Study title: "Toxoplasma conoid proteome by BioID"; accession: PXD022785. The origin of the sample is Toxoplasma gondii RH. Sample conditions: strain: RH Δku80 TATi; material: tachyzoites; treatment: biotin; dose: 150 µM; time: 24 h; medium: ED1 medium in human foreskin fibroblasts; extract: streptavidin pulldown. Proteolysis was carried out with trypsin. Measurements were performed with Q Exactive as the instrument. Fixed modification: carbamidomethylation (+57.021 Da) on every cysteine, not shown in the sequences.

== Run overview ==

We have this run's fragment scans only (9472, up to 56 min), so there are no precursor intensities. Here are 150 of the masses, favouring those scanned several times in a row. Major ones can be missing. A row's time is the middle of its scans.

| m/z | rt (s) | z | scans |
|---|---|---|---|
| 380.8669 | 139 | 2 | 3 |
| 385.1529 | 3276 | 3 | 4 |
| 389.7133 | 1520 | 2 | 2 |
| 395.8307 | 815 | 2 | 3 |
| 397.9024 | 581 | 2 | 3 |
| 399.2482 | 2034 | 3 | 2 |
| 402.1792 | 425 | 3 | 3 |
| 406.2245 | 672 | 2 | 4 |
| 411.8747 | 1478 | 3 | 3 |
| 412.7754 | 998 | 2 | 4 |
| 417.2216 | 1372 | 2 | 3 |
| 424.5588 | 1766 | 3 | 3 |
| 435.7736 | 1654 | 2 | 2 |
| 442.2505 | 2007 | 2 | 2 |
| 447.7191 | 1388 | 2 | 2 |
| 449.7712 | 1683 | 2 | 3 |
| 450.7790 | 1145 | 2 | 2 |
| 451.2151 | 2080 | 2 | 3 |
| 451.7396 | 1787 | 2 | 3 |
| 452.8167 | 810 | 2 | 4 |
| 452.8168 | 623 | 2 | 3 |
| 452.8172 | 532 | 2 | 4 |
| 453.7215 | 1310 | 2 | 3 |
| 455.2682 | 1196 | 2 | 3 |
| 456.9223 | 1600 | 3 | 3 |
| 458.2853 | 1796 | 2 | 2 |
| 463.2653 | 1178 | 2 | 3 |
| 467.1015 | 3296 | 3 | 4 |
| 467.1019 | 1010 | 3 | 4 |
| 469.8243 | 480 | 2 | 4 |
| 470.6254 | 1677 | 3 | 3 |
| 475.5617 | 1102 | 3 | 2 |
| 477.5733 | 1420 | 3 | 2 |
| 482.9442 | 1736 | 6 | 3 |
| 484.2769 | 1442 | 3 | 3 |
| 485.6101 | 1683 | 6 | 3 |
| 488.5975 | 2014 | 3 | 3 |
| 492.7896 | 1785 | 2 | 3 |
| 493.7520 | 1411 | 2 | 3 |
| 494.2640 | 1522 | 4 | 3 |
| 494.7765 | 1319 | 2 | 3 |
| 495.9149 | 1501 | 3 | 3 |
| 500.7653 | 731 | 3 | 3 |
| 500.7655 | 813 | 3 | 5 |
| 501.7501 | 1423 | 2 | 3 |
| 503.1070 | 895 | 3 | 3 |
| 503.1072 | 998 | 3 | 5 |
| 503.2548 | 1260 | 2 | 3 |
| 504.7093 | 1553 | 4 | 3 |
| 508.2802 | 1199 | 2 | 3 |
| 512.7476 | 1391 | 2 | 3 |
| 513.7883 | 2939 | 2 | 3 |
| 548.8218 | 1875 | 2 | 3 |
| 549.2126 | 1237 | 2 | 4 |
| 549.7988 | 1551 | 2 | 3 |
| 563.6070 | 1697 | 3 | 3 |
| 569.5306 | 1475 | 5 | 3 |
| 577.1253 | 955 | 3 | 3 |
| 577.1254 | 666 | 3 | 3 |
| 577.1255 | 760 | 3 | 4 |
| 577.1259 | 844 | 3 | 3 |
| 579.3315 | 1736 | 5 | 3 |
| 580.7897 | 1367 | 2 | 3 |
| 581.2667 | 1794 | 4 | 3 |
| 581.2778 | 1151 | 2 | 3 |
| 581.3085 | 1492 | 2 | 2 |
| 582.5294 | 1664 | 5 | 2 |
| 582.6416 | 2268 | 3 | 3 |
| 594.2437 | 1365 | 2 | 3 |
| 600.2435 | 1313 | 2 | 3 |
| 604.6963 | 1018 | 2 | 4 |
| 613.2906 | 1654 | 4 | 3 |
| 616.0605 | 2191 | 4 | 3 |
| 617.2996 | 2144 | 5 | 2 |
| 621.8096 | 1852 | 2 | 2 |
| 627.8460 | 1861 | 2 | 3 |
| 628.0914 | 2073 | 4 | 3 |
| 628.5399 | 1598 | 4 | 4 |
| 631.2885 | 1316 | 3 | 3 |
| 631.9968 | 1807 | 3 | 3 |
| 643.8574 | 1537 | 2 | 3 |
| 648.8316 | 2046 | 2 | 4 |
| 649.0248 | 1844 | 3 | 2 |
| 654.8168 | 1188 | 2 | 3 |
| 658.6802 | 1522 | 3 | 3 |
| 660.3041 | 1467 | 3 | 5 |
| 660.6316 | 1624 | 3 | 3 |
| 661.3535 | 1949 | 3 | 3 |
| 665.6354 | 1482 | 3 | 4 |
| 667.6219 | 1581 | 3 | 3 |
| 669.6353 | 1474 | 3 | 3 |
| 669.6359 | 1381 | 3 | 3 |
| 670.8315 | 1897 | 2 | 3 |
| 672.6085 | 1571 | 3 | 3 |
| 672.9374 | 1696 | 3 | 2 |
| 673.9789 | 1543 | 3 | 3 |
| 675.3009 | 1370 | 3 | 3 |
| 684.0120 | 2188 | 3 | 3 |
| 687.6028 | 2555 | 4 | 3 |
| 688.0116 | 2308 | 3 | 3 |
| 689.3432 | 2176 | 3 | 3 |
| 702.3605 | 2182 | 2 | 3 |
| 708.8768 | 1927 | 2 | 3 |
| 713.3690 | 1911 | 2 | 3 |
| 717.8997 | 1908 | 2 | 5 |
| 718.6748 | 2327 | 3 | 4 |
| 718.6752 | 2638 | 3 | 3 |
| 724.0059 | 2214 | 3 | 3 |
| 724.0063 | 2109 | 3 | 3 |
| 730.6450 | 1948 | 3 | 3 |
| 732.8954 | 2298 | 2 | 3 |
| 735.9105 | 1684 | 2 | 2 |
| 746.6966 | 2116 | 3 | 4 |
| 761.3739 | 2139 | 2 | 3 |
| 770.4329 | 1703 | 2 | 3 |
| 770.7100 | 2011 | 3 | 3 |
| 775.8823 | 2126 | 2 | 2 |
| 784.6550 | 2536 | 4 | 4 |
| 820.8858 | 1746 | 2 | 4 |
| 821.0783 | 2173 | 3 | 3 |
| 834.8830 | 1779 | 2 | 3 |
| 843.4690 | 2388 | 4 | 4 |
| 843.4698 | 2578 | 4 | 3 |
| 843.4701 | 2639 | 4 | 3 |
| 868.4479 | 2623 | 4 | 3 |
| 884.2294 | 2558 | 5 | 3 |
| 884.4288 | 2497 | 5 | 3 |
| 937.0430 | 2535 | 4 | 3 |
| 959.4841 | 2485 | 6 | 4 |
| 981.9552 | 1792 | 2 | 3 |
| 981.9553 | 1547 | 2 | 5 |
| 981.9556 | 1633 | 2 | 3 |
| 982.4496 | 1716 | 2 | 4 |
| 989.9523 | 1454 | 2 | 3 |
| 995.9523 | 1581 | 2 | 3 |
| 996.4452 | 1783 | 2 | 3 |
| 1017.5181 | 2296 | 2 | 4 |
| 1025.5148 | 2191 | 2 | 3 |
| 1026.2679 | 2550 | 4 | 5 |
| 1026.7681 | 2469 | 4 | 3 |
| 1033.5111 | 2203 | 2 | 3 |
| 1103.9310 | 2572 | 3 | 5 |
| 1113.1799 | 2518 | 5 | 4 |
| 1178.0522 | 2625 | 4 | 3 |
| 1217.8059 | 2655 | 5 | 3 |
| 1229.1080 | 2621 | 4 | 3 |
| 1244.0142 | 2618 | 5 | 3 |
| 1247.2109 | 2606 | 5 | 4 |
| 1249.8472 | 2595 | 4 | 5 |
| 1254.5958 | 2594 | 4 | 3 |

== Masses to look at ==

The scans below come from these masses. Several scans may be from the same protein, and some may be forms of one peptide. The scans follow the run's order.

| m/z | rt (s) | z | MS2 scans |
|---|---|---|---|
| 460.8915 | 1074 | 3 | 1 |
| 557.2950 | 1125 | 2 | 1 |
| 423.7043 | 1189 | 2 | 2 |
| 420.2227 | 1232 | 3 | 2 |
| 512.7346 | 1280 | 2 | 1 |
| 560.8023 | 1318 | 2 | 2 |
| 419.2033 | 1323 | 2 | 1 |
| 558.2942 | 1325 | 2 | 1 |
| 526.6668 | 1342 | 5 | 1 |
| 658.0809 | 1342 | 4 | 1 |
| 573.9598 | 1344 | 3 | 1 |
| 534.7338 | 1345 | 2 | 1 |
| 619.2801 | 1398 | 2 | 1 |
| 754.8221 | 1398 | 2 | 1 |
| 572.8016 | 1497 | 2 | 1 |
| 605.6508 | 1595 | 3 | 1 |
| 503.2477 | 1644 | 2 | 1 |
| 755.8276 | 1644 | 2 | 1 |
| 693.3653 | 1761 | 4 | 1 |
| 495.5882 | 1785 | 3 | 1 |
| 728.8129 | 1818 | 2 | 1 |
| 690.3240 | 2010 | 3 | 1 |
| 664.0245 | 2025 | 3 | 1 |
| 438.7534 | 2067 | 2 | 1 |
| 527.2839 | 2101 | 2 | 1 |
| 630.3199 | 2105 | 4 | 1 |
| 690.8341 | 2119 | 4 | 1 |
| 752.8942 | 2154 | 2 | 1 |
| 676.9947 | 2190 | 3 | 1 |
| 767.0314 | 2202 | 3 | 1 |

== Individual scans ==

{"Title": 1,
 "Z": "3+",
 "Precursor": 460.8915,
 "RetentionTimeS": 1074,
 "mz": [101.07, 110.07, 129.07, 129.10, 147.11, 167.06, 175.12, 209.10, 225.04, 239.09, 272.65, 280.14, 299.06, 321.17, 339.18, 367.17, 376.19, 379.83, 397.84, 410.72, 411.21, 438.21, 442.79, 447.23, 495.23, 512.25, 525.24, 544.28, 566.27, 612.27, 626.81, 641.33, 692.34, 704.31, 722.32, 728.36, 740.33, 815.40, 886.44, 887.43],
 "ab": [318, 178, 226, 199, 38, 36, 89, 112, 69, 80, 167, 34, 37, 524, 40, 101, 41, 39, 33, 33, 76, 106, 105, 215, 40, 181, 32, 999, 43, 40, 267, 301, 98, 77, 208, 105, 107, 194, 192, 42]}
Annotated peaks:
- 175.12: y(1) +R
- 376.19: y(3) +NS
- 447.23: y(4) +A
- 544.28: y(5) +P
- 272.65: y(5) 2+
- 641.33: y(6) +P
- 321.17: y(6) 2+
- 728.36: y(7) +S
- 815.40: y(8) +S
- 886.44: y(9) +A
- 512.25: y(10) 2+ +H
- 626.81: y(13) 2+ +SAA
- 129.07: b(2) +GA
- 495.23: b(6)
- 566.27: b(7) +A
- 740.33: b(9) +SS
- 722.32: b(9)-H2O
- 101.07: a(2)
- 209.10: AH internal
- 280.14: AAH internal
- 367.17: SAAH internal
- 110.07: immonium H
Putative peptide: GASAAHASSPPANSR 99%
From: AAA family protein (TGVEG_211690, V4ZB36)

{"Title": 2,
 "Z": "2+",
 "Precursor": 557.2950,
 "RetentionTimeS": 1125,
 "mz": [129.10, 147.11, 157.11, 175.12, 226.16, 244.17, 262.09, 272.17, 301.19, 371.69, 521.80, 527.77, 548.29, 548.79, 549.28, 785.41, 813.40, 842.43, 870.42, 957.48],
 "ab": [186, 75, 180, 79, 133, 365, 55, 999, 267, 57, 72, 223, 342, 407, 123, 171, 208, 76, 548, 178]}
Annotated peaks:
- 147.11: y(1) +K
- 244.17: y(2) +P
- 301.19: y(3) +G
- 957.48: y(10)
- 371.69: b(7) 2+
- 813.40: b(8) +A
- 870.42: b(9) +G
- 129.10: y(1)-H2O
- 226.16: y(2)-H2O
- 785.41: a(8)
- 842.43: a(9)
- 548.29: precursor-H2O 2+
- 548.79: precursor-NH3 2+
Putative peptide: RPANAMTAGPK 99%
From: Coatomer alpha subunit, putative (BN1205_090650, B9QK32)

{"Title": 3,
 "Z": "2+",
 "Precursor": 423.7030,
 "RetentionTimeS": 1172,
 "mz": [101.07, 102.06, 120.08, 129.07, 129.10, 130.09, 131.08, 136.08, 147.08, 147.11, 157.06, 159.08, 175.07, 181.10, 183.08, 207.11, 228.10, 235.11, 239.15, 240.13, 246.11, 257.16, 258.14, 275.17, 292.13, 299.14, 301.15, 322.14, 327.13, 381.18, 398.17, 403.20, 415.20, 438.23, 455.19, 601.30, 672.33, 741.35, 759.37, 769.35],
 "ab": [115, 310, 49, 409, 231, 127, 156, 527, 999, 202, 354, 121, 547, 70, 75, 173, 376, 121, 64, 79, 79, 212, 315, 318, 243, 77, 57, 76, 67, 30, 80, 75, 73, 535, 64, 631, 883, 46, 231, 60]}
Annotated peaks:
- 147.11: y(1) +K
- 275.17: y(2) +Q
- 438.23: y(3) +Y
- 601.30: y(4) +Y
- 301.15: y(4) 2+
- 672.33: y(5) +A
- 759.37: y(6) +S
- 175.07: b(2) +SS
- 246.11: b(3) +A
- 129.10: y(1)-H2O
- 130.09: y(1)-NH3
- 257.16: y(2)-H2O
- 258.14: y(2)-NH3
- 741.35: y(6)-H2O
- 157.06: b(2)-H2O
- 228.10: b(3)-H2O
- 147.08: a(2)
- 131.08: SA-CO internal
- 159.08: SA internal
- 207.11: AY-CO internal
- 235.11: AY internal
- 292.13: YQ internal
- 299.14: YY-CO internal
- 322.14: SAY internal
- 327.13: YY internal
- 398.17: AYY internal
- 455.19: YYQ internal
- 101.07: immonium Q
- 136.08: immonium Y
Putative peptide: SSAYYQK 99%
From: 60s ribosomal protein L13a, putative (BN1205_085260, B9PT75)

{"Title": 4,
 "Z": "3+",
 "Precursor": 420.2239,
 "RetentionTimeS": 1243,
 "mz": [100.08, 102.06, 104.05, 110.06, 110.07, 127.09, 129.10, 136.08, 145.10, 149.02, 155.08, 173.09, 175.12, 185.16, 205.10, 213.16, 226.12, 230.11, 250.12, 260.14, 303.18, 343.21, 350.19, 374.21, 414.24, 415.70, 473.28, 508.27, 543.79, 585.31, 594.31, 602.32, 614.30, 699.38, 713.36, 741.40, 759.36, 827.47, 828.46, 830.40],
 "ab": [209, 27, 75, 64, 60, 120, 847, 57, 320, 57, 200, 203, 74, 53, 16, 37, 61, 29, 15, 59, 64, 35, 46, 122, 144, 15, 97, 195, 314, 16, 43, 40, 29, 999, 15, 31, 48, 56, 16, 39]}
Annotated peaks:
- 175.12: y(1) +R
- 303.18: y(3) +GA
- 374.21: y(4) +A
- 473.28: y(5) +V
- 602.32: y(6) +E
- 699.38: y(7) +P
- 350.19: y(7) 2+
- 827.47: y(8) +K
- 414.24: y(8) 2+
- 508.27: y(10) 2+ +GM
- 543.79: y(11) 2+ +A
- 594.31: y(12) 2+ +T
- 173.09: b(2) +AT
- 155.08: b(2)-H2O
- 226.12: b(3)-H2O
- 145.10: a(2)
- 230.11: TAG internal
- 260.14: MK internal
- 102.06: immonium E
- 104.05: immonium M
Putative peptide: ATAGMKPEVAGAR 99%
From: Coatomer alpha subunit, putative (BN1205_090650, B9QK32)

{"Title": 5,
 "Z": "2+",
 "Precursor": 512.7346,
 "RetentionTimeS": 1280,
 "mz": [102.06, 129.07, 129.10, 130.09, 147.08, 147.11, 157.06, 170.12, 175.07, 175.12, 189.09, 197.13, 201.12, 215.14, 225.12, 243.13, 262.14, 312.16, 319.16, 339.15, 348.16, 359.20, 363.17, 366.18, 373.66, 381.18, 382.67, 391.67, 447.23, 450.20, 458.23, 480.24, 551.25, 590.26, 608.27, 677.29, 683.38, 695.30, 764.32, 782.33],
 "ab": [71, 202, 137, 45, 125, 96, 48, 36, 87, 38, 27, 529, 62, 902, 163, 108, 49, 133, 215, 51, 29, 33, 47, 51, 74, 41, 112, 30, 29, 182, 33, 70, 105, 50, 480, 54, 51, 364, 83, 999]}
Annotated peaks:
- 147.11: y(1) +K
- 262.14: y(2) +D
- 319.16: y(3) +G
- 450.20: y(4) +M
- 551.25: y(5) +T
- 608.27: y(6) +G
- 695.30: y(7) +S
- 348.16: y(7) 2+
- 782.33: y(8) +S
- 391.67: y(8) 2+
- 243.13: b(2) +EI
- 129.10: y(1)-H2O
- 130.09: y(1)-NH3
- 590.26: y(6)-H2O
- 677.29: y(7)-H2O
- 339.15: y(7)-H2O 2+
- 764.32: y(8)-H2O
- 382.67: y(8)-H2O 2+
- 225.12: b(2)-H2O
- 312.16: b(3)-H2O
- 102.06: a(1)
- 215.14: a(2)
- 147.08: SS-CO internal
- 157.06: SS-H2O internal
- 175.07: SS internal
- 201.12: IS internal
Putative peptide: EISSGTMGDK 99%
From: T-complex protein 1 subunit epsilon (BN1205_047080, B9PUM9)

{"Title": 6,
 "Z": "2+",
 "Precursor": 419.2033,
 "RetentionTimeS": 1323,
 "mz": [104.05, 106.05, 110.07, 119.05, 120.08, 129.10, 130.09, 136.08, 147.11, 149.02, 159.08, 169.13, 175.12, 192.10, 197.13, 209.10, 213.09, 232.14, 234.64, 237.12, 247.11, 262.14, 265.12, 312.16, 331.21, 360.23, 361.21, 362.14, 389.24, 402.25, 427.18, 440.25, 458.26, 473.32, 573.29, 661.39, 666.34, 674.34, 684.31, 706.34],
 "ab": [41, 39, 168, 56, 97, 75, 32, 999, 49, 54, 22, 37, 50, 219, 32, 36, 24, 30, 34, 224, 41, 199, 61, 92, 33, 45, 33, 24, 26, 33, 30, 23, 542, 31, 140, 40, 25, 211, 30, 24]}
Annotated peaks:
- 147.11: y(1) +K
- 262.14: y(2) +D
- 361.21: y(3) +V
- 458.26: y(4) +P
- 573.29: y(5) +D
- 674.34: y(6) +T
- 265.12: b(2) +YT
- 129.10: y(1)-H2O
- 130.09: y(1)-NH3
- 440.25: y(4)-H2O
- 247.11: b(2)-H2O
- 362.14: b(3)-H2O
- 237.12: a(2)
- 169.13: PV-CO internal
- 197.13: PV internal
- 213.09: DP internal
- 312.16: DPV internal
- 427.18: DPVD internal
- 136.08: immonium Y
Putative peptide: YTDPVDK 99%
From: phosphoglucomutase (alpha-D-glucose-1,6-bisphosphate-dependent) (BN1205_033350, A0A0F7USE7)

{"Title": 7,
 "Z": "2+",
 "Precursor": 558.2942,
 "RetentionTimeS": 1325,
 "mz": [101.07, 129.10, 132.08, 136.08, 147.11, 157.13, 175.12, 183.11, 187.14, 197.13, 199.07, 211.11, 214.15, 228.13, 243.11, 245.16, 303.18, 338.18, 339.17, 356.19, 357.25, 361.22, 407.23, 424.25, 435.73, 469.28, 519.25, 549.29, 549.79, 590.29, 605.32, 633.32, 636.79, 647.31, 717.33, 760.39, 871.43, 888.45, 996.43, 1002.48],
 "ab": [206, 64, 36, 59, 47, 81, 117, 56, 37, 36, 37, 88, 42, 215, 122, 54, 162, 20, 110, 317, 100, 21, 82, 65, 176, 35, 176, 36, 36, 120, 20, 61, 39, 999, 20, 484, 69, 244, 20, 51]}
Annotated peaks:
- 175.12: y(1) +R
- 303.18: y(2) +Q
- 519.25: y(4) +SE
- 590.29: y(5) +A
- 647.31: y(6) +G
- 760.39: y(7) +L
- 888.45: y(8) +Q
- 228.13: b(2) +LN
- 356.19: b(3) +Q
- 469.28: b(4) +L
- 871.43: y(8)-NH3
- 435.73: y(8)-H2O 2+
- 211.11: b(2)-NH3
- 338.18: b(3)-H2O
- 339.17: b(3)-NH3
- 549.29: precursor-H2O 2+
- 243.11: NQ internal
- 101.07: immonium Q
- 549.79: precursor-H2O 2+ iso1
Putative peptide: LNQLGASEQR 99%
From: Microtubule-binding protein, putative (BN1205_001850, B6KHK8)

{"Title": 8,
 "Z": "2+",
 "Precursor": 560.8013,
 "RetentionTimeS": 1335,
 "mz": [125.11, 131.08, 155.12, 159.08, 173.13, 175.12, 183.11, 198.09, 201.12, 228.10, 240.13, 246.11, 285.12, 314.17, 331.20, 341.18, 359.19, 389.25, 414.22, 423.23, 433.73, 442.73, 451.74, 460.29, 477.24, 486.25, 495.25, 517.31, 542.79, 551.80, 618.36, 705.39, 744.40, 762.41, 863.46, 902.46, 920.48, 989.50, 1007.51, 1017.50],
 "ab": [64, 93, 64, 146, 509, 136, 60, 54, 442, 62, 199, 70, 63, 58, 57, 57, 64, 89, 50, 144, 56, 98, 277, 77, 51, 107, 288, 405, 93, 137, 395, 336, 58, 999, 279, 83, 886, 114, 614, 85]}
Annotated peaks:
- 175.12: y(1) +R
- 389.25: y(3) +TI
- 460.29: y(4) +A
- 517.31: y(5) +G
- 618.36: y(6) +T
- 705.39: y(7) +S
- 762.41: y(8) +G
- 863.46: y(9) +T
- 920.48: y(10) +G
- 1007.51: y(11) +S
- 201.12: b(2) +LS
- 359.19: b(4) +GT
- 744.40: y(8)-H2O
- 423.23: y(9)-H2O 2+
- 902.46: y(10)-H2O
- 451.74: y(10)-H2O 2+
- 989.50: y(11)-H2O
- 495.25: y(11)-H2O 2+
- 183.11: b(2)-H2O
- 240.13: b(3)-H2O
- 341.18: b(4)-H2O
- 173.13: a(2)
- 331.20: a(4)
- 551.80: precursor-H2O 2+
- 131.08: GT-CO internal
- 159.08: GT internal
- 228.10: SGT-H2O internal
- 246.11: SGT internal
Putative peptide: LSGTGSTGATIR 99%
From: phosphoglucomutase (alpha-D-glucose-1,6-bisphosphate-dependent) (BN1205_033350, A0A0F7USE7)

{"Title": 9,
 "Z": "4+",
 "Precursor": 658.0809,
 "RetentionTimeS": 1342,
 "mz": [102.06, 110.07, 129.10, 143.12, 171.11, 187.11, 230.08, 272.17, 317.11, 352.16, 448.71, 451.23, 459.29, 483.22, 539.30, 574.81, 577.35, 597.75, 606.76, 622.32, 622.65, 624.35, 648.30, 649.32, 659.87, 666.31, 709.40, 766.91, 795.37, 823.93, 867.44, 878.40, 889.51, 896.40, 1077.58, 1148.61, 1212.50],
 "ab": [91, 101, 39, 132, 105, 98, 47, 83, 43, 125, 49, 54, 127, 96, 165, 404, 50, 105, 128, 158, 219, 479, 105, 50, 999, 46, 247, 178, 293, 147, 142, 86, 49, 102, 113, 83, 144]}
Annotated peaks:
- 459.29: y(4)
- 889.51: y(9)
- 1077.58: y(11) +ST
- 539.30: y(11) 2+
- 1148.61: y(12) +A
- 574.81: y(12) 2+
- 624.35: y(13) 2+ +V
- 659.87: y(14) 2+ +A
- 709.40: y(15) 2+ +V
- 766.91: y(16) 2+ +D
- 823.93: y(17) 2+ +N
- 867.44: y(18) 2+ +S
- 352.16: b(3) +DVH
- 451.23: b(4) +V
- 666.31: b(7) +GSA
- 795.37: b(8) +E
- 896.40: b(9) +T
- 448.71: b(9) 2+
- 1212.50: b(12) +SND
- 606.76: b(12) 2+
- 129.10: y(1)-H2O
- 648.30: b(7)-H2O
- 878.40: b(9)-H2O
- 483.22: b(10)-H2O 2+
- 597.75: b(12)-H2O 2+
- 187.11: a(2)
- 143.12: VA-CO internal
- 171.11: VA internal
- 230.08: ND internal
- 317.11: SND internal
- 102.06: immonium E
- 110.07: immonium H
Putative peptide: DVHVGSAETSNDVAVASTGSGTKPSKK 99%
From: Uncharacterized protein (BN1205_100740, B9PJ63)

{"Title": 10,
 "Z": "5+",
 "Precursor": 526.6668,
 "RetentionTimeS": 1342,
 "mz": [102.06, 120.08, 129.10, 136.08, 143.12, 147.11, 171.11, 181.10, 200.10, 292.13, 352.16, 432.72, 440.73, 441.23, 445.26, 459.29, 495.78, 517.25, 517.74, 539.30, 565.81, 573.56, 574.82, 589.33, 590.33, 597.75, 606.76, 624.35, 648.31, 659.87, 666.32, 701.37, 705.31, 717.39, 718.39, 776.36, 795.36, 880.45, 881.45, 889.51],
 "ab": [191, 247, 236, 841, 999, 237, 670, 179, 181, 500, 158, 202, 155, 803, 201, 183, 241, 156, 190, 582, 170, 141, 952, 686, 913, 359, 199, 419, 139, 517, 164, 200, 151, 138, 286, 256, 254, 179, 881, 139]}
The same neutral mass as scan 9, at another charge and at about the same time. Recurring here: scan 9's b(8), b(12) 2+, y(4), y(9), y(11) 2+, y(12) 2+, y(13) 2+ and y(14) 2+.
Annotated peaks:
- 147.11: y(1) +K
- 459.29: y(4) +PSK
- 889.51: y(9)
- 445.26: y(9) 2+
- 495.78: y(10) 2+ +T
- 539.30: y(11) 2+ +S
- 574.82: y(12) 2+ +A
- 624.35: y(13) 2+ +V
- 659.87: y(14) 2+ +A
- 352.16: b(3) +DVH
- 666.32: b(7)
- 795.36: b(8) +E
- 606.76: b(12) 2+
- 129.10: y(1)-H2O
- 565.81: y(12)-H2O 2+
- 648.31: b(7)-H2O
- 597.75: b(12)-H2O 2+
- 102.06: immonium E
Putative peptide: DVHVGSAETSNDVAVASTGSGTKPSKK 90%
From: Uncharacterized protein (BN1205_100740, B9PJ63)

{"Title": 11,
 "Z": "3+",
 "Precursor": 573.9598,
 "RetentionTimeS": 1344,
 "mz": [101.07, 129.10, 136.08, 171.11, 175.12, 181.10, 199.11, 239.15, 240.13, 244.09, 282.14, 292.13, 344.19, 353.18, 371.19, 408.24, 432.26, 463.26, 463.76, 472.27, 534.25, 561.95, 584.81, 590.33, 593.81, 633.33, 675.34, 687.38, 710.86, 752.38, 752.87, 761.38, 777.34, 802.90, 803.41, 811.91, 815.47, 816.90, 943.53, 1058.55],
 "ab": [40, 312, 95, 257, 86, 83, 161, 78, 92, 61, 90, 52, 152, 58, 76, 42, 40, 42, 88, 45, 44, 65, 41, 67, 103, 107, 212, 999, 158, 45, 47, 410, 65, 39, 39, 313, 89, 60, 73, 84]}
Annotated peaks:
- 175.12: y(1) +R
- 432.26: y(4) +SGL
- 590.33: y(6) +GT
- 687.38: y(7) +P
- 344.19: y(7) 2+
- 815.47: y(8) +K
- 408.24: y(8) 2+
- 943.53: y(9) +Q
- 472.27: y(9) 2+
- 1058.55: y(10) +D
- 593.81: y(11) 2+ +Q
- 675.34: y(12) 2+ +Y
- 710.86: y(13) 2+ +A
- 761.38: y(14) 2+ +T
- 811.91: y(15) 2+ +T
- 199.11: b(2) +PT
- 371.19: b(4) +TA
- 534.25: b(5) +Y
- 777.34: b(7) +QD
- 463.26: y(9)-H2O 2+
- 463.76: y(9)-NH3 2+
- 584.81: y(11)-H2O 2+
- 752.38: y(14)-H2O 2+
- 752.87: y(14)-NH3 2+
- 802.90: y(15)-H2O 2+
- 181.10: b(2)-H2O
- 282.14: b(3)-H2O
- 353.18: b(4)-H2O
- 171.11: a(2)
- 244.09: QD internal
- 292.13: YQ internal
- 101.07: immonium Q
- 136.08: immonium Y
Putative peptide: PTTAYQDQKPGTSGLR 99%
From: phosphoglucomutase (alpha-D-glucose-1,6-bisphosphate-dependent) (BN1205_033350, A0A0F7USE7)

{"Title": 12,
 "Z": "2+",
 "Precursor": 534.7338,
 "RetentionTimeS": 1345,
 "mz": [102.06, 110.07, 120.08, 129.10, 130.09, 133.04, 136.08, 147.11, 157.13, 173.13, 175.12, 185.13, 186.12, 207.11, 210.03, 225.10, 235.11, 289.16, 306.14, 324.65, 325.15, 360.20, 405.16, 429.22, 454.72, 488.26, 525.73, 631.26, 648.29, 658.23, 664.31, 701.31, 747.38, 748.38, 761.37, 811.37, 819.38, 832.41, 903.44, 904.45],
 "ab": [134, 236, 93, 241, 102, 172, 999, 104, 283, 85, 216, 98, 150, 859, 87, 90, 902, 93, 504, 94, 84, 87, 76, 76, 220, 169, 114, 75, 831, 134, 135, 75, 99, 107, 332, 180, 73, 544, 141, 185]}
Annotated peaks:
- 147.11: y(1) +K
- 664.31: y(6)
- 811.37: y(7) +F
- 454.72: y(8) 2+ +P
- 405.16: b(3) +CPF
- 129.10: y(1)-H2O
- 130.09: y(1)-NH3
- 133.04: a(1)
- 525.73: precursor-H2O 2+
- 120.08: immonium F
Putative peptide: CPFCNATAK 90%
From: Coatomer alpha subunit, putative (BN1205_090650, B9QK32)
Another precursor seems to contribute: YAAICQANR, 2+, precursor 533.76. Ions: y(1) 175.12, b(2) 235.11, y(2) 289.16, b(3) 306.14, y(3) 360.20, y(4) 488.26, y(5) 648.29, y(6) 761.37, y(7) 832.41, y(8) 903.44

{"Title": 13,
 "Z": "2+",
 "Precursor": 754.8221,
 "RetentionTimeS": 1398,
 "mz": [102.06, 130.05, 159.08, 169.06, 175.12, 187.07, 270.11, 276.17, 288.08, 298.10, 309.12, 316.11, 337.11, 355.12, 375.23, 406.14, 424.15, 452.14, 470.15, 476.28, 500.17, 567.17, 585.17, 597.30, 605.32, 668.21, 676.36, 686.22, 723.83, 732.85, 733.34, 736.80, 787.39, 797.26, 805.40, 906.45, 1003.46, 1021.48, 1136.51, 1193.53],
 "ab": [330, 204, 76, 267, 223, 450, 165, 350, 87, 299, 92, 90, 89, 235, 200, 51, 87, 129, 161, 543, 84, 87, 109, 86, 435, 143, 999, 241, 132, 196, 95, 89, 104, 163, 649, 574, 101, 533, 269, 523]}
Annotated peaks:
- 175.12: y(1) +R
- 276.17: y(2) +T
- 375.23: y(3) +V
- 476.28: y(4) +T
- 605.32: y(5) +E
- 676.36: y(6) +A
- 805.40: y(7) +E
- 906.45: y(8) +T
- 1021.48: y(9) +D
- 1136.51: y(10) +D
- 1193.53: y(11) +G
- 187.07: b(2) +EG
- 316.11: b(3) +E
- 787.39: y(7)-H2O
- 1003.46: y(9)-H2O
- 169.06: b(2)-H2O
- 298.10: b(3)-H2O
- 355.12: b(4)-H2O
- 470.15: b(5)-H2O
- 585.17: b(6)-H2O
- 686.22: b(7)-H2O
- 102.06: a(1)
- 159.08: a(2)
- 288.08: GDD internal
Putative peptide: EGEGDDTEAETVTR 99%
From: Translation initiation factor eIF2B subunit epsilon (BN1205_021550, B6KDU7)

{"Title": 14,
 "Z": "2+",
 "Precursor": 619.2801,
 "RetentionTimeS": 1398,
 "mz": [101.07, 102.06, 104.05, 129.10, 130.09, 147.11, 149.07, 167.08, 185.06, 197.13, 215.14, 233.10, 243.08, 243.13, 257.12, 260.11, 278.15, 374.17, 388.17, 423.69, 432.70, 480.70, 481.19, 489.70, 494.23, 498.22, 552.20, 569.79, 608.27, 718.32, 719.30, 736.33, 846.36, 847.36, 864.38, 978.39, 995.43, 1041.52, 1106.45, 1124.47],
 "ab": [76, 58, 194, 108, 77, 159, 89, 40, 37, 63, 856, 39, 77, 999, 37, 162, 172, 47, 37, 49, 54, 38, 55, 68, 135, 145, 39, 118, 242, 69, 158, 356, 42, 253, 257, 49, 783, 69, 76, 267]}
Annotated peaks:
- 147.11: y(1) +K
- 278.15: y(2) +M
- 494.23: y(4) +SE
- 608.27: y(5) +N
- 736.33: y(6) +Q
- 864.38: y(7) +Q
- 432.70: y(7) 2+
- 995.43: y(8) +M
- 498.22: y(8) 2+
- 1124.47: y(9) +E
- 243.13: b(2) +IE
- 374.17: b(3) +M
- 129.10: y(1)-H2O
- 130.09: y(1)-NH3
- 718.32: y(6)-H2O
- 719.30: y(6)-NH3
- 847.36: y(7)-NH3
- 423.69: y(7)-H2O 2+
- 489.70: y(8)-NH3 2+
- 215.14: a(2)
- 257.12: QQ internal
- 260.11: MQ internal
- 388.17: MQQ internal
- 101.07: immonium Q
- 102.06: immonium E
- 104.05: immonium M
Putative peptide: IEMQQNSEMK 99%
From: Acyl-CoA thioester hydrolase, putative (BN1205_080980, A0A125YI82)

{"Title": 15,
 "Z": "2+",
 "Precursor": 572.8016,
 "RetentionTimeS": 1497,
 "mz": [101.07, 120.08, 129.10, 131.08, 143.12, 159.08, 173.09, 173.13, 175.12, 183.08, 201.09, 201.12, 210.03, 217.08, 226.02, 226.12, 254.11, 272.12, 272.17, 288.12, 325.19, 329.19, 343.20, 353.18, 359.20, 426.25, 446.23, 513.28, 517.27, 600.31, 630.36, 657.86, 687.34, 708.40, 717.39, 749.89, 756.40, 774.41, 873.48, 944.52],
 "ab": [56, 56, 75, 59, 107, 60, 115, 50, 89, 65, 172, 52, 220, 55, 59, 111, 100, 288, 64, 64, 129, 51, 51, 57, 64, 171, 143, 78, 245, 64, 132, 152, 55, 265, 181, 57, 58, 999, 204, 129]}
Annotated peaks:
- 175.12: y(1) +R
- 272.17: y(2) +P
- 359.20: y(3) +S
- 446.23: y(4) +S
- 517.27: y(5) +A
- 630.36: y(6) +L
- 717.39: y(7) +S
- 774.41: y(8) +G
- 873.48: y(9) +V
- 944.52: y(10) +A
- 201.09: b(2) +EA
- 272.12: b(3) +A
- 756.40: y(8)-H2O
- 183.08: b(2)-H2O
- 254.11: b(3)-H2O
- 353.18: b(4)-H2O
- 173.09: a(2)
- 131.08: AS-CO internal
- 159.08: AS internal
- 173.13: SL-CO internal
- 201.12: SL internal
Putative peptide: EAAVGSLASSPR 99%
From: Alveolin domain containing intermediate filament IMC12 (BN1205_003090, B6KH93)

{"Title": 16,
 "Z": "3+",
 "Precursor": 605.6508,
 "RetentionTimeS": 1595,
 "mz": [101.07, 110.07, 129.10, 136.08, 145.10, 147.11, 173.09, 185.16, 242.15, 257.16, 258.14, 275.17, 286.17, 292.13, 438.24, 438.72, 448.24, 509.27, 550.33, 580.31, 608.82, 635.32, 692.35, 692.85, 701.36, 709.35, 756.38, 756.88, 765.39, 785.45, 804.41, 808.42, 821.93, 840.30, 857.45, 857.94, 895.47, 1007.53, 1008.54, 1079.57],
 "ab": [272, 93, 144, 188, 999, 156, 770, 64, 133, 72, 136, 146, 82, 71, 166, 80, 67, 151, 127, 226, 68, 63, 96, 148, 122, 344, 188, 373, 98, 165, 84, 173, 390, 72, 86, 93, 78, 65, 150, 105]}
Annotated peaks:
- 147.11: y(1) +K
- 275.17: y(2) +Q
- 438.24: y(3) +Y
- 509.27: y(4) +A
- 580.31: y(5) +A
- 709.35: y(6) +E
- 808.42: y(7) +V
- 1008.54: y(9) +SL
- 1079.57: y(10) +A
- 608.82: y(11) 2+ +H
- 701.36: y(13) 2+ +QG
- 765.39: y(14) 2+ +Q
- 821.93: y(15) 2+ +L
- 857.45: y(16) 2+ +A
- 173.09: b(2) +TA
- 286.17: b(3) +L
- 1007.53: b(10)
- 129.10: y(1)-H2O
- 257.16: y(2)-H2O
- 258.14: y(2)-NH3
- 692.35: y(13)-H2O 2+
- 692.85: y(13)-NH3 2+
- 756.38: y(14)-H2O 2+
- 756.88: y(14)-NH3 2+
- 438.72: b(9)-H2O 2+
- 145.10: a(2)
- 242.15: LQ internal
- 292.13: YQ internal
- 101.07: immonium Q
- 110.07: immonium H
- 136.08: immonium Y
Putative peptide: TALQQGHASLVEAAYQK 99%
From: Coatomer alpha subunit, putative (BN1205_090650, B9QK32)

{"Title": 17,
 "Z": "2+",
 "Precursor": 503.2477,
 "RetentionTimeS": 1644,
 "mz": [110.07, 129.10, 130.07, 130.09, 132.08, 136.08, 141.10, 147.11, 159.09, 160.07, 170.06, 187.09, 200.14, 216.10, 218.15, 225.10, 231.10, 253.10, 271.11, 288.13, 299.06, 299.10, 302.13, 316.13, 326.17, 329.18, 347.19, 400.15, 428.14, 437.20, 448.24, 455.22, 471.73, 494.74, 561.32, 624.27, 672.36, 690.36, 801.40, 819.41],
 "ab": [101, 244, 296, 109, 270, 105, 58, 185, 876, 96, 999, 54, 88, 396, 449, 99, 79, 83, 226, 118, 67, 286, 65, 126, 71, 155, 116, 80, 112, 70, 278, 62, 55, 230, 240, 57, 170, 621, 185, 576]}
Annotated peaks:
- 147.11: y(1) +K
- 218.15: y(2) +A
- 347.19: y(3) +E
- 448.24: y(4) +T
- 561.32: y(5) +L
- 690.36: y(6) +E
- 819.41: y(7) +E
- 316.13: b(2) +WE
- 129.10: y(1)-H2O
- 130.09: y(1)-NH3
- 200.14: y(2)-H2O
- 329.18: y(3)-H2O
- 672.36: y(6)-H2O
- 801.40: y(7)-H2O
- 288.13: a(2)
- 494.74: precursor-NH3 2+
- 231.10: TE internal
- 302.13: TEA internal
- 159.09: immonium W
Putative peptide: WEELTEAK 99%
From: T-complex protein 1 subunit epsilon (BN1205_047080, B9PUM9)

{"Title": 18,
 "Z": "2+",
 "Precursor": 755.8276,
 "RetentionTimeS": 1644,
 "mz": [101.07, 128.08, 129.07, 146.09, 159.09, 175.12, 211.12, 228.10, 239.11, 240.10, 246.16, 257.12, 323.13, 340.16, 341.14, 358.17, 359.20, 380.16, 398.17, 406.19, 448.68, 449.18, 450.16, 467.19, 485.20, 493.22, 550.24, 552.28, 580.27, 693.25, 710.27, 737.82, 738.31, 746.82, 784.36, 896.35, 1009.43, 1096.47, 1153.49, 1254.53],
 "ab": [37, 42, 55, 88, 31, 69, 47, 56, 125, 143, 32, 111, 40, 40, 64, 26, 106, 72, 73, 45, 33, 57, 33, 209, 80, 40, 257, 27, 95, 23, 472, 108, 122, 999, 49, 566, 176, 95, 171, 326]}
Annotated peaks:
- 175.12: y(1) +R
- 246.16: y(2) +A
- 406.19: y(3) +C
- 493.22: y(4) +S
- 550.24: y(5) +G
- 710.27: y(6) +C
- 896.35: y(7) +W
- 448.68: y(7) 2+
- 1009.43: y(8) +L
- 1096.47: y(9) +S
- 1153.49: y(10) +G
- 1254.53: y(11) +T
- 257.12: b(2) +QQ
- 358.17: b(3) +T
- 693.25: y(6)-NH3
- 239.11: b(2)-H2O
- 240.10: b(2)-NH3
- 340.16: b(3)-H2O
- 341.14: b(3)-NH3
- 398.17: b(4)-NH3
- 485.20: b(5)-NH3
- 784.36: b(7)-NH3
- 101.07: a(1)
- 746.82: precursor-H2O 2+
- 159.09: immonium W
Putative peptide: QQTGSLWCGSCAR 99%
From: Uncharacterized protein (BN1205_098840, B6K965)

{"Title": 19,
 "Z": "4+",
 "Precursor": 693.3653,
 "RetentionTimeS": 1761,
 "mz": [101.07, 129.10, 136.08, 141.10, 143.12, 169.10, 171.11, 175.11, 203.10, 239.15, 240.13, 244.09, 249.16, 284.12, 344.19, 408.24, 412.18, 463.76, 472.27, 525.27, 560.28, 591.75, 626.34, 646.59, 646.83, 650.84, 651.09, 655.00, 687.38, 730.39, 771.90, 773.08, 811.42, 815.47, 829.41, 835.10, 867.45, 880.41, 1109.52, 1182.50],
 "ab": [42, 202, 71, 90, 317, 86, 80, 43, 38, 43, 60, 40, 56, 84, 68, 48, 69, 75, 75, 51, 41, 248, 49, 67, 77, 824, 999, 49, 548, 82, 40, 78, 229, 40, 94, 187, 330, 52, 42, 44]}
Compared with scan 11, this peptide measures about 1050.57 Da heavier. The peaks in common include scan 11's y(7), y(7) 2+, y(8), y(8) 2+ and y(9) 2+.
Annotated peaks:
- 687.38: y(7)
- 344.19: y(7) 2+
- 815.47: y(8) +K
- 408.24: y(8) 2+
- 472.27: y(9) 2+ +Q
- 655.00: y(18) 3+
- 730.39: y(20) 3+ +IL
- 773.08: y(21) 3+ +Q
- 811.42: y(22) 3+ +D
- 835.10: y(23) 3+ +A
- 867.45: y(24) 3+ +P
- 650.84: y(24) 4+
- 171.11: b(2) +GL
- 463.76: y(9)-NH3 2+
- 143.12: a(2)
- 284.12: PAD internal
- 412.18: PADQ internal
- 525.27: PADQI internal
- 101.07: immonium Q
- 136.08: immonium Y
- 651.09: y(24) 4+ iso1
Putative peptide: GLPADQILSRPTTAYQDQKPGTSGLR 90%
From: phosphoglucomutase (alpha-D-glucose-1,6-bisphosphate-dependent) (BN1205_033350, A0A0F7USE7)

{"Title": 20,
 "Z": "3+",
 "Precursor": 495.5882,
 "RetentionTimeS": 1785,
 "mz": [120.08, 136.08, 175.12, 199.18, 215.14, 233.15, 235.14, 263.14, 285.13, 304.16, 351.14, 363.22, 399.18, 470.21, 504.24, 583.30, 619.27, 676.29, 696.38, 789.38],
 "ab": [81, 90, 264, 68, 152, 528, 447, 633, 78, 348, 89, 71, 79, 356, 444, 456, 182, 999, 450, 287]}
Annotated peaks:
- 175.12: y(1) +R
- 304.16: y(2) +E
- 504.24: y(4) +AE
- 619.27: y(5) +D
- 676.29: y(6) +G
- 789.38: y(7) +L
- 285.13: b(2) +FH
- 399.18: b(3) +N
- 470.21: b(4) +A
- 583.30: b(5) +L
- 696.38: b(6) +L
- 120.08: immonium F
Putative peptide: FHNALLLGDAEER 99%
From: Coatomer alpha subunit, putative (BN1205_090650, B9QK32)

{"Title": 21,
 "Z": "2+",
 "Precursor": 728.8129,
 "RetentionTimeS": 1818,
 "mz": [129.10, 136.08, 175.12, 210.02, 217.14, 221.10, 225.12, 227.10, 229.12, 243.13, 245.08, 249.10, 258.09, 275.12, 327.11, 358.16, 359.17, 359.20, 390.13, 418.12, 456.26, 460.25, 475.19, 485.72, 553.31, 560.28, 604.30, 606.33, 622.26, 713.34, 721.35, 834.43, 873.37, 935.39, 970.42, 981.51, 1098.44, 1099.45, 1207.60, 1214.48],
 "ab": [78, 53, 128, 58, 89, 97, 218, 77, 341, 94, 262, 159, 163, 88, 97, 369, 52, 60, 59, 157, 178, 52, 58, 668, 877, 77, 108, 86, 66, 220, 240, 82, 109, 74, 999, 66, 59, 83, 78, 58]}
Annotated peaks:
- 175.12: y(1) +R
- 359.20: y(3) +PS
- 456.26: y(4) +P
- 553.31: y(5) +P
- 713.34: y(6) +C
- 873.37: y(7) +C
- 970.42: y(8) +P
- 485.72: y(8) 2+
- 1099.45: y(9) +E
- 243.13: b(2) +(ac)-SL
- 358.16: b(3) +D
- 225.12: b(2)-H2O
- 227.10: EP internal
- 229.12: LD internal
- 245.08: DE internal
- 258.09: PC internal
- 418.12: PCC internal
Putative peptide: (ac)-SLDEPCCPPPSR 99%
From: Uncharacterized protein (BN1205_098840, B6K965)

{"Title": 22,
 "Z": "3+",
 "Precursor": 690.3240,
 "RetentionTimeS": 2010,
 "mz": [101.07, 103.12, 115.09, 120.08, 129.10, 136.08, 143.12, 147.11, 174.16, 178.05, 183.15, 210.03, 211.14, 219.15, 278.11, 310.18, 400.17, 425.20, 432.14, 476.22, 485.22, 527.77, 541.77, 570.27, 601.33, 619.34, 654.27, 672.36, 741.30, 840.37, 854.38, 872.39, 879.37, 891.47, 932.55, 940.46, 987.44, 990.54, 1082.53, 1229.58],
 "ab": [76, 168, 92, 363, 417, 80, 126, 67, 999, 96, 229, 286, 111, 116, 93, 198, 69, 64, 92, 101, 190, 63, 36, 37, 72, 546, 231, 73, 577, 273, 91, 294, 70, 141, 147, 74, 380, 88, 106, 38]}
Annotated peaks:
- 147.11: y(1) +K
- 310.18: y(2) +Y
- 425.20: y(3) +D
- 654.27: y(6) +GGD
- 741.30: y(7) +S
- 840.37: y(8) +V
- 987.44: y(9) +F
- 570.27: b(5)
- 872.39: b(8) +SSQ
- 485.22: b(9) 2+ +P
- 1082.53: b(10) +L
- 541.77: b(10) 2+
- 1229.58: b(11) +F
- 129.10: y(1)-H2O
- 854.38: b(8)-H2O
- 476.22: b(9)-H2O 2+
- 143.12: a(2)
- 183.15: PL-CO internal
- 211.14: PL internal
- 601.33: PLFVSG internal
- 101.07: immonium Q
- 120.08: immonium F
- 136.08: immonium Y
Putative peptide: GIDFHSSQPLFVSGGDDYK 99%
From: Coatomer alpha subunit, putative (BN1205_090650, B9QK32)

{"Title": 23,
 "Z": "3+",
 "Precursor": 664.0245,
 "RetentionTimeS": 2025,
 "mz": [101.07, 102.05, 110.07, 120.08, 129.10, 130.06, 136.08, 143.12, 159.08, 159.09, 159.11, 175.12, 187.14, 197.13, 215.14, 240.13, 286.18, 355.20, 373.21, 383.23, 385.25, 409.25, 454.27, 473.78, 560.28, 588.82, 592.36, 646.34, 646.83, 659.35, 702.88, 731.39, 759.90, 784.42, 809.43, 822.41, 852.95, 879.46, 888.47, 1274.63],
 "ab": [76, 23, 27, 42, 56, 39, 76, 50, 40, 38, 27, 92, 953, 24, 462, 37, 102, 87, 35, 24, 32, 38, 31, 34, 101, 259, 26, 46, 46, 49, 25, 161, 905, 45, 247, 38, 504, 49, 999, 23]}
Annotated peaks:
- 175.12: y(1) +R
- 385.25: y(3) +PL
- 409.25: y(6) 2+ +IRY
- 473.78: y(7) 2+ +E
- 588.82: y(9) 2+ +TE
- 646.34: y(10) 2+ +D
- 702.88: y(11) 2+ +I
- 731.39: y(12) 2+ +G
- 759.90: y(13) 2+ +G
- 809.43: y(14) 2+ +V
- 852.95: y(15) 2+ +S
- 888.47: y(16) 2+ +A
- 215.14: b(2) +TL
- 286.18: b(3) +A
- 373.21: b(4) +S
- 1274.63: y(10)-NH3
- 879.46: y(16)-H2O 2+
- 197.13: b(2)-H2O
- 355.20: b(4)-H2O
- 454.27: b(5)-H2O
- 187.14: a(2)
- 159.08: AS internal
- 102.05: immonium E
- 136.08: immonium Y
Putative peptide: TLASVGGIDTEEIRYPLR 99%
From: Phosphatidylserine decarboxylase proenzyme, mitochondrial (TGVEG_225550, V4ZB70)

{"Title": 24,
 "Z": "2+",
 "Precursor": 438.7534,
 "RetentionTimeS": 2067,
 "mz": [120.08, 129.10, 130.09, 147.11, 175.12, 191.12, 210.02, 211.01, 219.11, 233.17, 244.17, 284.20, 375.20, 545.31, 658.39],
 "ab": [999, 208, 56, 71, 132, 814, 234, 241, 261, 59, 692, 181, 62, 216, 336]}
Annotated peaks:
- 147.11: y(1) +K
- 244.17: y(2) +P
- 375.20: y(3) +M
- 545.31: y(5) +GL
- 658.39: y(6) +L
- 219.11: b(2) +AF
- 129.10: y(1)-H2O
- 130.09: y(1)-NH3
- 191.12: a(2)
- 284.20: LGL internal
- 120.08: immonium F
Putative peptide: AFLGLMPK 99%
From: Phosphatidylserine decarboxylase proenzyme, mitochondrial (TGVEG_225550, V4ZB70)

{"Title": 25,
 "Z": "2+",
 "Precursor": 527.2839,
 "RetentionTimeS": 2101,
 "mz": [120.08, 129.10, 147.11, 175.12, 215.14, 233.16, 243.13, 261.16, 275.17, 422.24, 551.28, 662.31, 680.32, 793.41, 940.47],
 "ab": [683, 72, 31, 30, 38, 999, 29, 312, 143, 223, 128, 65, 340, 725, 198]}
Annotated peaks:
- 147.11: y(1) +K
- 275.17: y(3) +GA
- 422.24: y(4) +F
- 551.28: y(5) +E
- 680.32: y(6) +E
- 793.41: y(7) +I
- 940.47: y(8) +F
- 261.16: b(2) +LF
- 129.10: y(1)-H2O
- 662.31: y(6)-H2O
- 233.16: a(2)
- 215.14: IE-CO internal
- 243.13: IE internal
- 120.08: immonium F
Putative peptide: LFIEEFGAK 99%
From: phosphoglucomutase (alpha-D-glucose-1,6-bisphosphate-dependent) (BN1205_033350, A0A0F7USE7)

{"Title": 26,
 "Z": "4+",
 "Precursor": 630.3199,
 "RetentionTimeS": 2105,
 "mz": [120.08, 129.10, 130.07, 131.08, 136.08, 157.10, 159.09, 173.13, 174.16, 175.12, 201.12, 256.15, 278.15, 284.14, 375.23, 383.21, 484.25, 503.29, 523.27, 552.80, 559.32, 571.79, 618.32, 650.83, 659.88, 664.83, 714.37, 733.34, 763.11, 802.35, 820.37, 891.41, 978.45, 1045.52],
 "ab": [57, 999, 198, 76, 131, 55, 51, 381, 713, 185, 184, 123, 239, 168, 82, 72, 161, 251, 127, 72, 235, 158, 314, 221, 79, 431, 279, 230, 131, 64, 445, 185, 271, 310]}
Annotated peaks:
- 175.12: y(1) +R
- 375.23: y(3) +TV
- 503.29: y(4) +Q
- 618.32: y(5) +D
- 733.34: y(6) +D
- 820.37: y(7) +S
- 891.41: y(8) +A
- 978.45: y(9) +S
- 201.12: b(2) +TV
- 1045.52: b(8)
- 523.27: b(8) 2+
- 571.79: b(9) 2+ +P
- 664.83: b(10) 2+ +W
- 714.37: b(11) 2+ +V
- 173.13: a(2)
- 256.15: PW-CO internal
- 284.14: PW internal
- 383.21: PWV internal
- 120.08: immonium F
- 136.08: immonium Y
- 159.09: immonium W
Putative peptide: TVFFHHIYPWVLSASDDQTVR 99%
From: Coatomer alpha subunit, putative (BN1205_090650, B9QK32)

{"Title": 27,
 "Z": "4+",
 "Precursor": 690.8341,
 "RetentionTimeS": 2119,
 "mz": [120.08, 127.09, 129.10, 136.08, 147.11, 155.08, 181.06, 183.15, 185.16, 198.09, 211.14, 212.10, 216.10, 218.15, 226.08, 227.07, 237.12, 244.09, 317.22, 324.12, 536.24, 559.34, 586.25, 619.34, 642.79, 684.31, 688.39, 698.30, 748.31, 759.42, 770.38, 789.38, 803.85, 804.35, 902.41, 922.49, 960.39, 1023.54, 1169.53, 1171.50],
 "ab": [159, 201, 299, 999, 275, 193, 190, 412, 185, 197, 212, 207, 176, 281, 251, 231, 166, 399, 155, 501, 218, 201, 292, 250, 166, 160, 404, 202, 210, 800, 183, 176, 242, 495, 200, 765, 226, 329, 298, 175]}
Annotated peaks:
- 147.11: y(1) +K
- 218.15: y(2) +A
- 317.22: y(3) +V
- 559.34: y(5) +EL
- 688.39: y(6) +E
- 759.42: y(7) +A
- 922.49: y(8) +Y
- 1023.54: y(9) +T
- 244.09: b(2) +QD
- 129.10: y(1)-H2O
- 226.08: b(2)-H2O
- 227.07: b(2)-NH3
- 324.12: b(3)-NH3
- 698.30: b(13)-H2O 2+
- 803.85: b(15)-H2O 2+
- 804.35: b(15)-NH3 2+
- 216.10: a(2)
- 183.15: PL-CO internal
- 211.14: PL internal
- 212.10: PN internal
- 120.08: immonium F
- 136.08: immonium Y
Putative peptide: QDPLPDFGGHHPDPNLTYAEELVAK 90%
From: phosphoglucomutase (alpha-D-glucose-1,6-bisphosphate-dependent) (BN1205_033350, A0A0F7USE7)

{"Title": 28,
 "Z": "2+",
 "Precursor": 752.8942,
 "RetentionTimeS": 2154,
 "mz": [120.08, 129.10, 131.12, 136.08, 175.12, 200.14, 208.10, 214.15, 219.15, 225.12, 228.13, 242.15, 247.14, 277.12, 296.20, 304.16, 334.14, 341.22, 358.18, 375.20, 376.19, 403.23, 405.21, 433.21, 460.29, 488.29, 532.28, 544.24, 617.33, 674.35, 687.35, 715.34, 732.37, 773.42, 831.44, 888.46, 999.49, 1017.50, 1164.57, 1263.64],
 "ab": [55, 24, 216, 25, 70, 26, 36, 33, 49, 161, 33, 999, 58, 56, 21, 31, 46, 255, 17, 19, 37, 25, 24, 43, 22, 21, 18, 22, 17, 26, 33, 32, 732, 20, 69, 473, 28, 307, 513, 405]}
Annotated peaks:
- 175.12: y(1) +R
- 304.16: y(2) +E
- 732.37: y(6)
- 831.44: y(7) +V
- 888.46: y(8) +G
- 1017.50: y(9) +E
- 1164.57: y(10) +F
- 1263.64: y(11) +V
- 242.15: b(2) +LQ
- 341.22: b(3) +V
- 488.29: b(4) +F
- 617.33: b(5) +E
- 674.35: b(6) +G
- 773.42: b(7) +V
- 715.34: y(6)-NH3
- 358.18: y(6)-NH3 2+
- 999.49: y(9)-H2O
- 687.35: y(12)-H2O 2+
- 225.12: b(2)-NH3
- 214.15: a(2)
- 460.29: a(4)
- 200.14: QV-CO internal
- 219.15: VF-CO internal
- 228.13: QV internal
- 247.14: VF internal
- 277.12: FE internal
- 334.14: FEG internal
- 375.20: QVF internal
- 376.19: VFE internal
- 433.21: VFEG internal
- 120.08: immonium F
Putative peptide: LQVFEGVPTMVER 99%
From: 60s ribosomal protein L13a, putative (BN1205_085260, B9PT75)

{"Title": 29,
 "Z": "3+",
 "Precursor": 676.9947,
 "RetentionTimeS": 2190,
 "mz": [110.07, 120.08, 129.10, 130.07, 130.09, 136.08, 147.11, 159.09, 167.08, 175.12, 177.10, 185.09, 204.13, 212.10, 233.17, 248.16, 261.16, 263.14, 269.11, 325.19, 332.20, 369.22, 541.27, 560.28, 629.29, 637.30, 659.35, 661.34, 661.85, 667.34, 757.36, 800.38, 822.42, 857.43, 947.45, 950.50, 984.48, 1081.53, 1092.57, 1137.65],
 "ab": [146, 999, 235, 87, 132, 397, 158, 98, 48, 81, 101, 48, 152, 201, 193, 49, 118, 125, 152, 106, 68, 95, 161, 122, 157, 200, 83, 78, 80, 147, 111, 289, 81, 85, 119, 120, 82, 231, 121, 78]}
Annotated peaks:
- 147.11: y(1) +K
- 204.13: y(2) +G
- 629.29: y(5) +FYD
- 757.36: y(6) +Q
- 984.48: y(8) +NL
- 1081.53: y(9) +P
- 541.27: y(9) 2+
- 269.11: b(2) +MH
- 637.30: b(6)
- 800.38: b(7) +Y
- 947.45: b(8) +F
- 129.10: y(1)-H2O
- 130.09: y(1)-NH3
- 167.08: PS-H2O internal
- 185.09: PS internal
- 212.10: PN internal
- 325.19: PNL internal
- 369.22: PSIA internal
- 110.07: immonium H
- 120.08: immonium F
- 136.08: immonium Y
Putative peptide: MHPSIAYFPNLQFYDGK as its M+1 isotope 99%
From: AAA family protein (TGVEG_211690, V4ZB36)

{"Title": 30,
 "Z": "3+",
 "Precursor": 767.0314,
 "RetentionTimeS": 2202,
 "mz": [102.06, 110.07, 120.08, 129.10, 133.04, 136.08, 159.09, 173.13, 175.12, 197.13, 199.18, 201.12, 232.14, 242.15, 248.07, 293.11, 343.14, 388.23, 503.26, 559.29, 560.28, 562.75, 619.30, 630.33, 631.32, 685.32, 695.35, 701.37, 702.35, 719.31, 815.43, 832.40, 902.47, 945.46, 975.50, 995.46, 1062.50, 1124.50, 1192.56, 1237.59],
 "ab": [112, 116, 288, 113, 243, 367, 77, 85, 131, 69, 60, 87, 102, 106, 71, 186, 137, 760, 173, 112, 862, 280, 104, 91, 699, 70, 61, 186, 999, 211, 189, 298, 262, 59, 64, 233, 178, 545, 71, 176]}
Annotated peaks:
- 175.12: y(1) +R
- 232.14: y(2) +G
- 388.23: y(4) +GV
- 503.26: y(5) +N(deam)
- 560.28: y(6) +G
- 631.32: y(7) +A
- 702.35: y(8) +A
- 815.43: y(9) +I
- 902.47: y(10) +S
- 1062.50: y(11) +C
- 719.31: b(6)
- 832.40: b(7) +I
- 995.46: b(8) +Y
- 1124.50: b(9) +E
- 562.75: b(9) 2+
- 1237.59: b(10) +I
- 619.30: b(10) 2+
- 685.32: y(8)-NH3
- 173.13: SI-CO internal
- 201.12: SI internal
- 248.07: CS internal
- 293.11: YE internal
- 102.06: immonium E
- 110.07: immonium H
- 120.08: immonium F
- 133.04: immonium C(cam)
- 136.08: immonium Y
Putative peptide: FFSHEAIYEICSIAAGN(deam)GVGR 99%
From: phosphoglucomutase (alpha-D-glucose-1,6-bisphosphate-dependent) (BN1205_033350, A0A0F7USE7)

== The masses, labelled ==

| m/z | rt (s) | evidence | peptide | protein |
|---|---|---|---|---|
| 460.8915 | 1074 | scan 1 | GASAAHASSPPANSR | AAA family protein (V4ZB36) |
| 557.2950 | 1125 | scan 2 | RPANAMTAGPK | Coatomer alpha subunit, putative (B9QK32) |
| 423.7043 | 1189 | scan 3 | SSAYYQK | 60s ribosomal protein L13a, putative (B9PT75) |
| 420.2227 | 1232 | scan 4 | ATAGMKPEVAGAR | Coatomer alpha subunit, putative (B9QK32) |
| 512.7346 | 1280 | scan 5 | EISSGTMGDK | T-complex protein 1 subunit epsilon (B9PUM9) |
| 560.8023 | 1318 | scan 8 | LSGTGSTGATIR | phosphoglucomutase (alpha-D-glucose-1,6-bisphosphate-dependent) (A0A0F7USE7) |
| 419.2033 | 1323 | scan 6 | YTDPVDK | phosphoglucomutase (alpha-D-glucose-1,6-bisphosphate-dependent) (A0A0F7USE7) |
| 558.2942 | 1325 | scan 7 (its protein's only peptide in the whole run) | LNQLGASEQR | Microtubule-binding protein, putative (B6KHK8) (rests on one peptide) |
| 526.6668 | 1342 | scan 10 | DVHVGSAETSNDVAVASTGSGTKPSKK | Uncharacterized protein (B9PJ63) |
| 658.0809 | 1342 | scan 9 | DVHVGSAETSNDVAVASTGSGTKPSKK | Uncharacterized protein (B9PJ63) |
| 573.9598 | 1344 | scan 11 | PTTAYQDQKPGTSGLR | phosphoglucomutase (alpha-D-glucose-1,6-bisphosphate-dependent) (A0A0F7USE7) |
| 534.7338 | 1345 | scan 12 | CPFCNATAK | Coatomer alpha subunit, putative (B9QK32) |
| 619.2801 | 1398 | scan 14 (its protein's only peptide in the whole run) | IEMQQNSEMK | Acyl-CoA thioester hydrolase, putative (A0A125YI82) (rests on one peptide) |
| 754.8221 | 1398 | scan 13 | EGEGDDTEAETVTR | Translation initiation factor eIF2B subunit epsilon (B6KDU7) |
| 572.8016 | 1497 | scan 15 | EAAVGSLASSPR | Alveolin domain containing intermediate filament IMC12 (B6KH93) |
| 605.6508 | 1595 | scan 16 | TALQQGHASLVEAAYQK | Coatomer alpha subunit, putative (B9QK32) |
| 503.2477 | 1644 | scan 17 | WEELTEAK | T-complex protein 1 subunit epsilon (B9PUM9) |
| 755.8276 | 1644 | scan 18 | QQTGSLWCGSCAR | Uncharacterized protein (B6K965) |
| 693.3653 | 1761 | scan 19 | GLPADQILSRPTTAYQDQKPGTSGLR | phosphoglucomutase (alpha-D-glucose-1,6-bisphosphate-dependent) (A0A0F7USE7) |
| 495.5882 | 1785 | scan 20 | FHNALLLGDAEER | Coatomer alpha subunit, putative (B9QK32) |
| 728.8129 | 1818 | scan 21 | (ac)-SLDEPCCPPPSR | Uncharacterized protein (B6K965) |
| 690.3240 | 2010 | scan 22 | GIDFHSSQPLFVSGGDDYK | Coatomer alpha subunit, putative (B9QK32) |
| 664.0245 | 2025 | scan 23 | TLASVGGIDTEEIRYPLR | Phosphatidylserine decarboxylase proenzyme, mitochondrial (V4ZB70) |
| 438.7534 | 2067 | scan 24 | AFLGLMPK | Phosphatidylserine decarboxylase proenzyme, mitochondrial (V4ZB70) |
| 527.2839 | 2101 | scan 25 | LFIEEFGAK | phosphoglucomutase (alpha-D-glucose-1,6-bisphosphate-dependent) (A0A0F7USE7) |
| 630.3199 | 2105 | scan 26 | TVFFHHIYPWVLSASDDQTVR | Coatomer alpha subunit, putative (B9QK32) |
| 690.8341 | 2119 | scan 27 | QDPLPDFGGHHPDPNLTYAEELVAK | phosphoglucomutase (alpha-D-glucose-1,6-bisphosphate-dependent) (A0A0F7USE7) |
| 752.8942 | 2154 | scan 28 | LQVFEGVPTMVER | 60s ribosomal protein L13a, putative (B9PT75) |
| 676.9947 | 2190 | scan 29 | MHPSIAYFPNLQFYDGK as its M+1 isotope | AAA family protein (V4ZB36) |
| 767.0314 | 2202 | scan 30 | FFSHEAIYEICSIAAGN(deam)GVGR | phosphoglucomutase (alpha-D-glucose-1,6-bisphosphate-dependent) (A0A0F7USE7) |

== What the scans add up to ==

- Scans 1 and 29: 2 peptides of AAA family protein (TGVEG_211690, V4ZB36). These scans cover residues 319-333 and 1228-1244 of its 1538 residues.
- Scans 2, 4, 12, 16, 20, 22 and 26: 7 peptides of Coatomer alpha subunit, putative (BN1205_090650, B9QK32). These scans cover residues 59-77, 101-121, 391-401, 736-752, 789-801, 884-896 and 1263-1271 of its 1300 residues.
- Scans 3 and 28: 2 peptides of 60s ribosomal protein L13a, putative (BN1205_085260, B9PT75). These scans cover residues 185-197 and 247-253 of its 286 residues.
- Scans 5 and 17: 2 peptides of T-complex protein 1 subunit epsilon (BN1205_047080, B9PUM9). These scans cover residues 341-348 and 357-366 of its 536 residues.
- Scans 6, 8, 11, 19, 25, 27 and 30: 7 peptides of phosphoglucomutase (alpha-D-glucose-1,6-bisphosphate-dependent) (BN1205_033350, A0A0F7USE7). These scans cover residues 25-50, 91-111, 260-268, 275-299, 551-557 and 579-590 of its 637 residues.
- Scans 18 and 21: 2 peptides of Uncharacterized protein (BN1205_098840, B6K965). These scans cover residues 2-13 and 451-463 of its 463 residues.
- Scans 23 and 24: 2 peptides of Phosphatidylserine decarboxylase proenzyme, mitochondrial (TGVEG_225550, V4ZB70). These scans cover residues 160-177 and 236-243 of its 427 residues.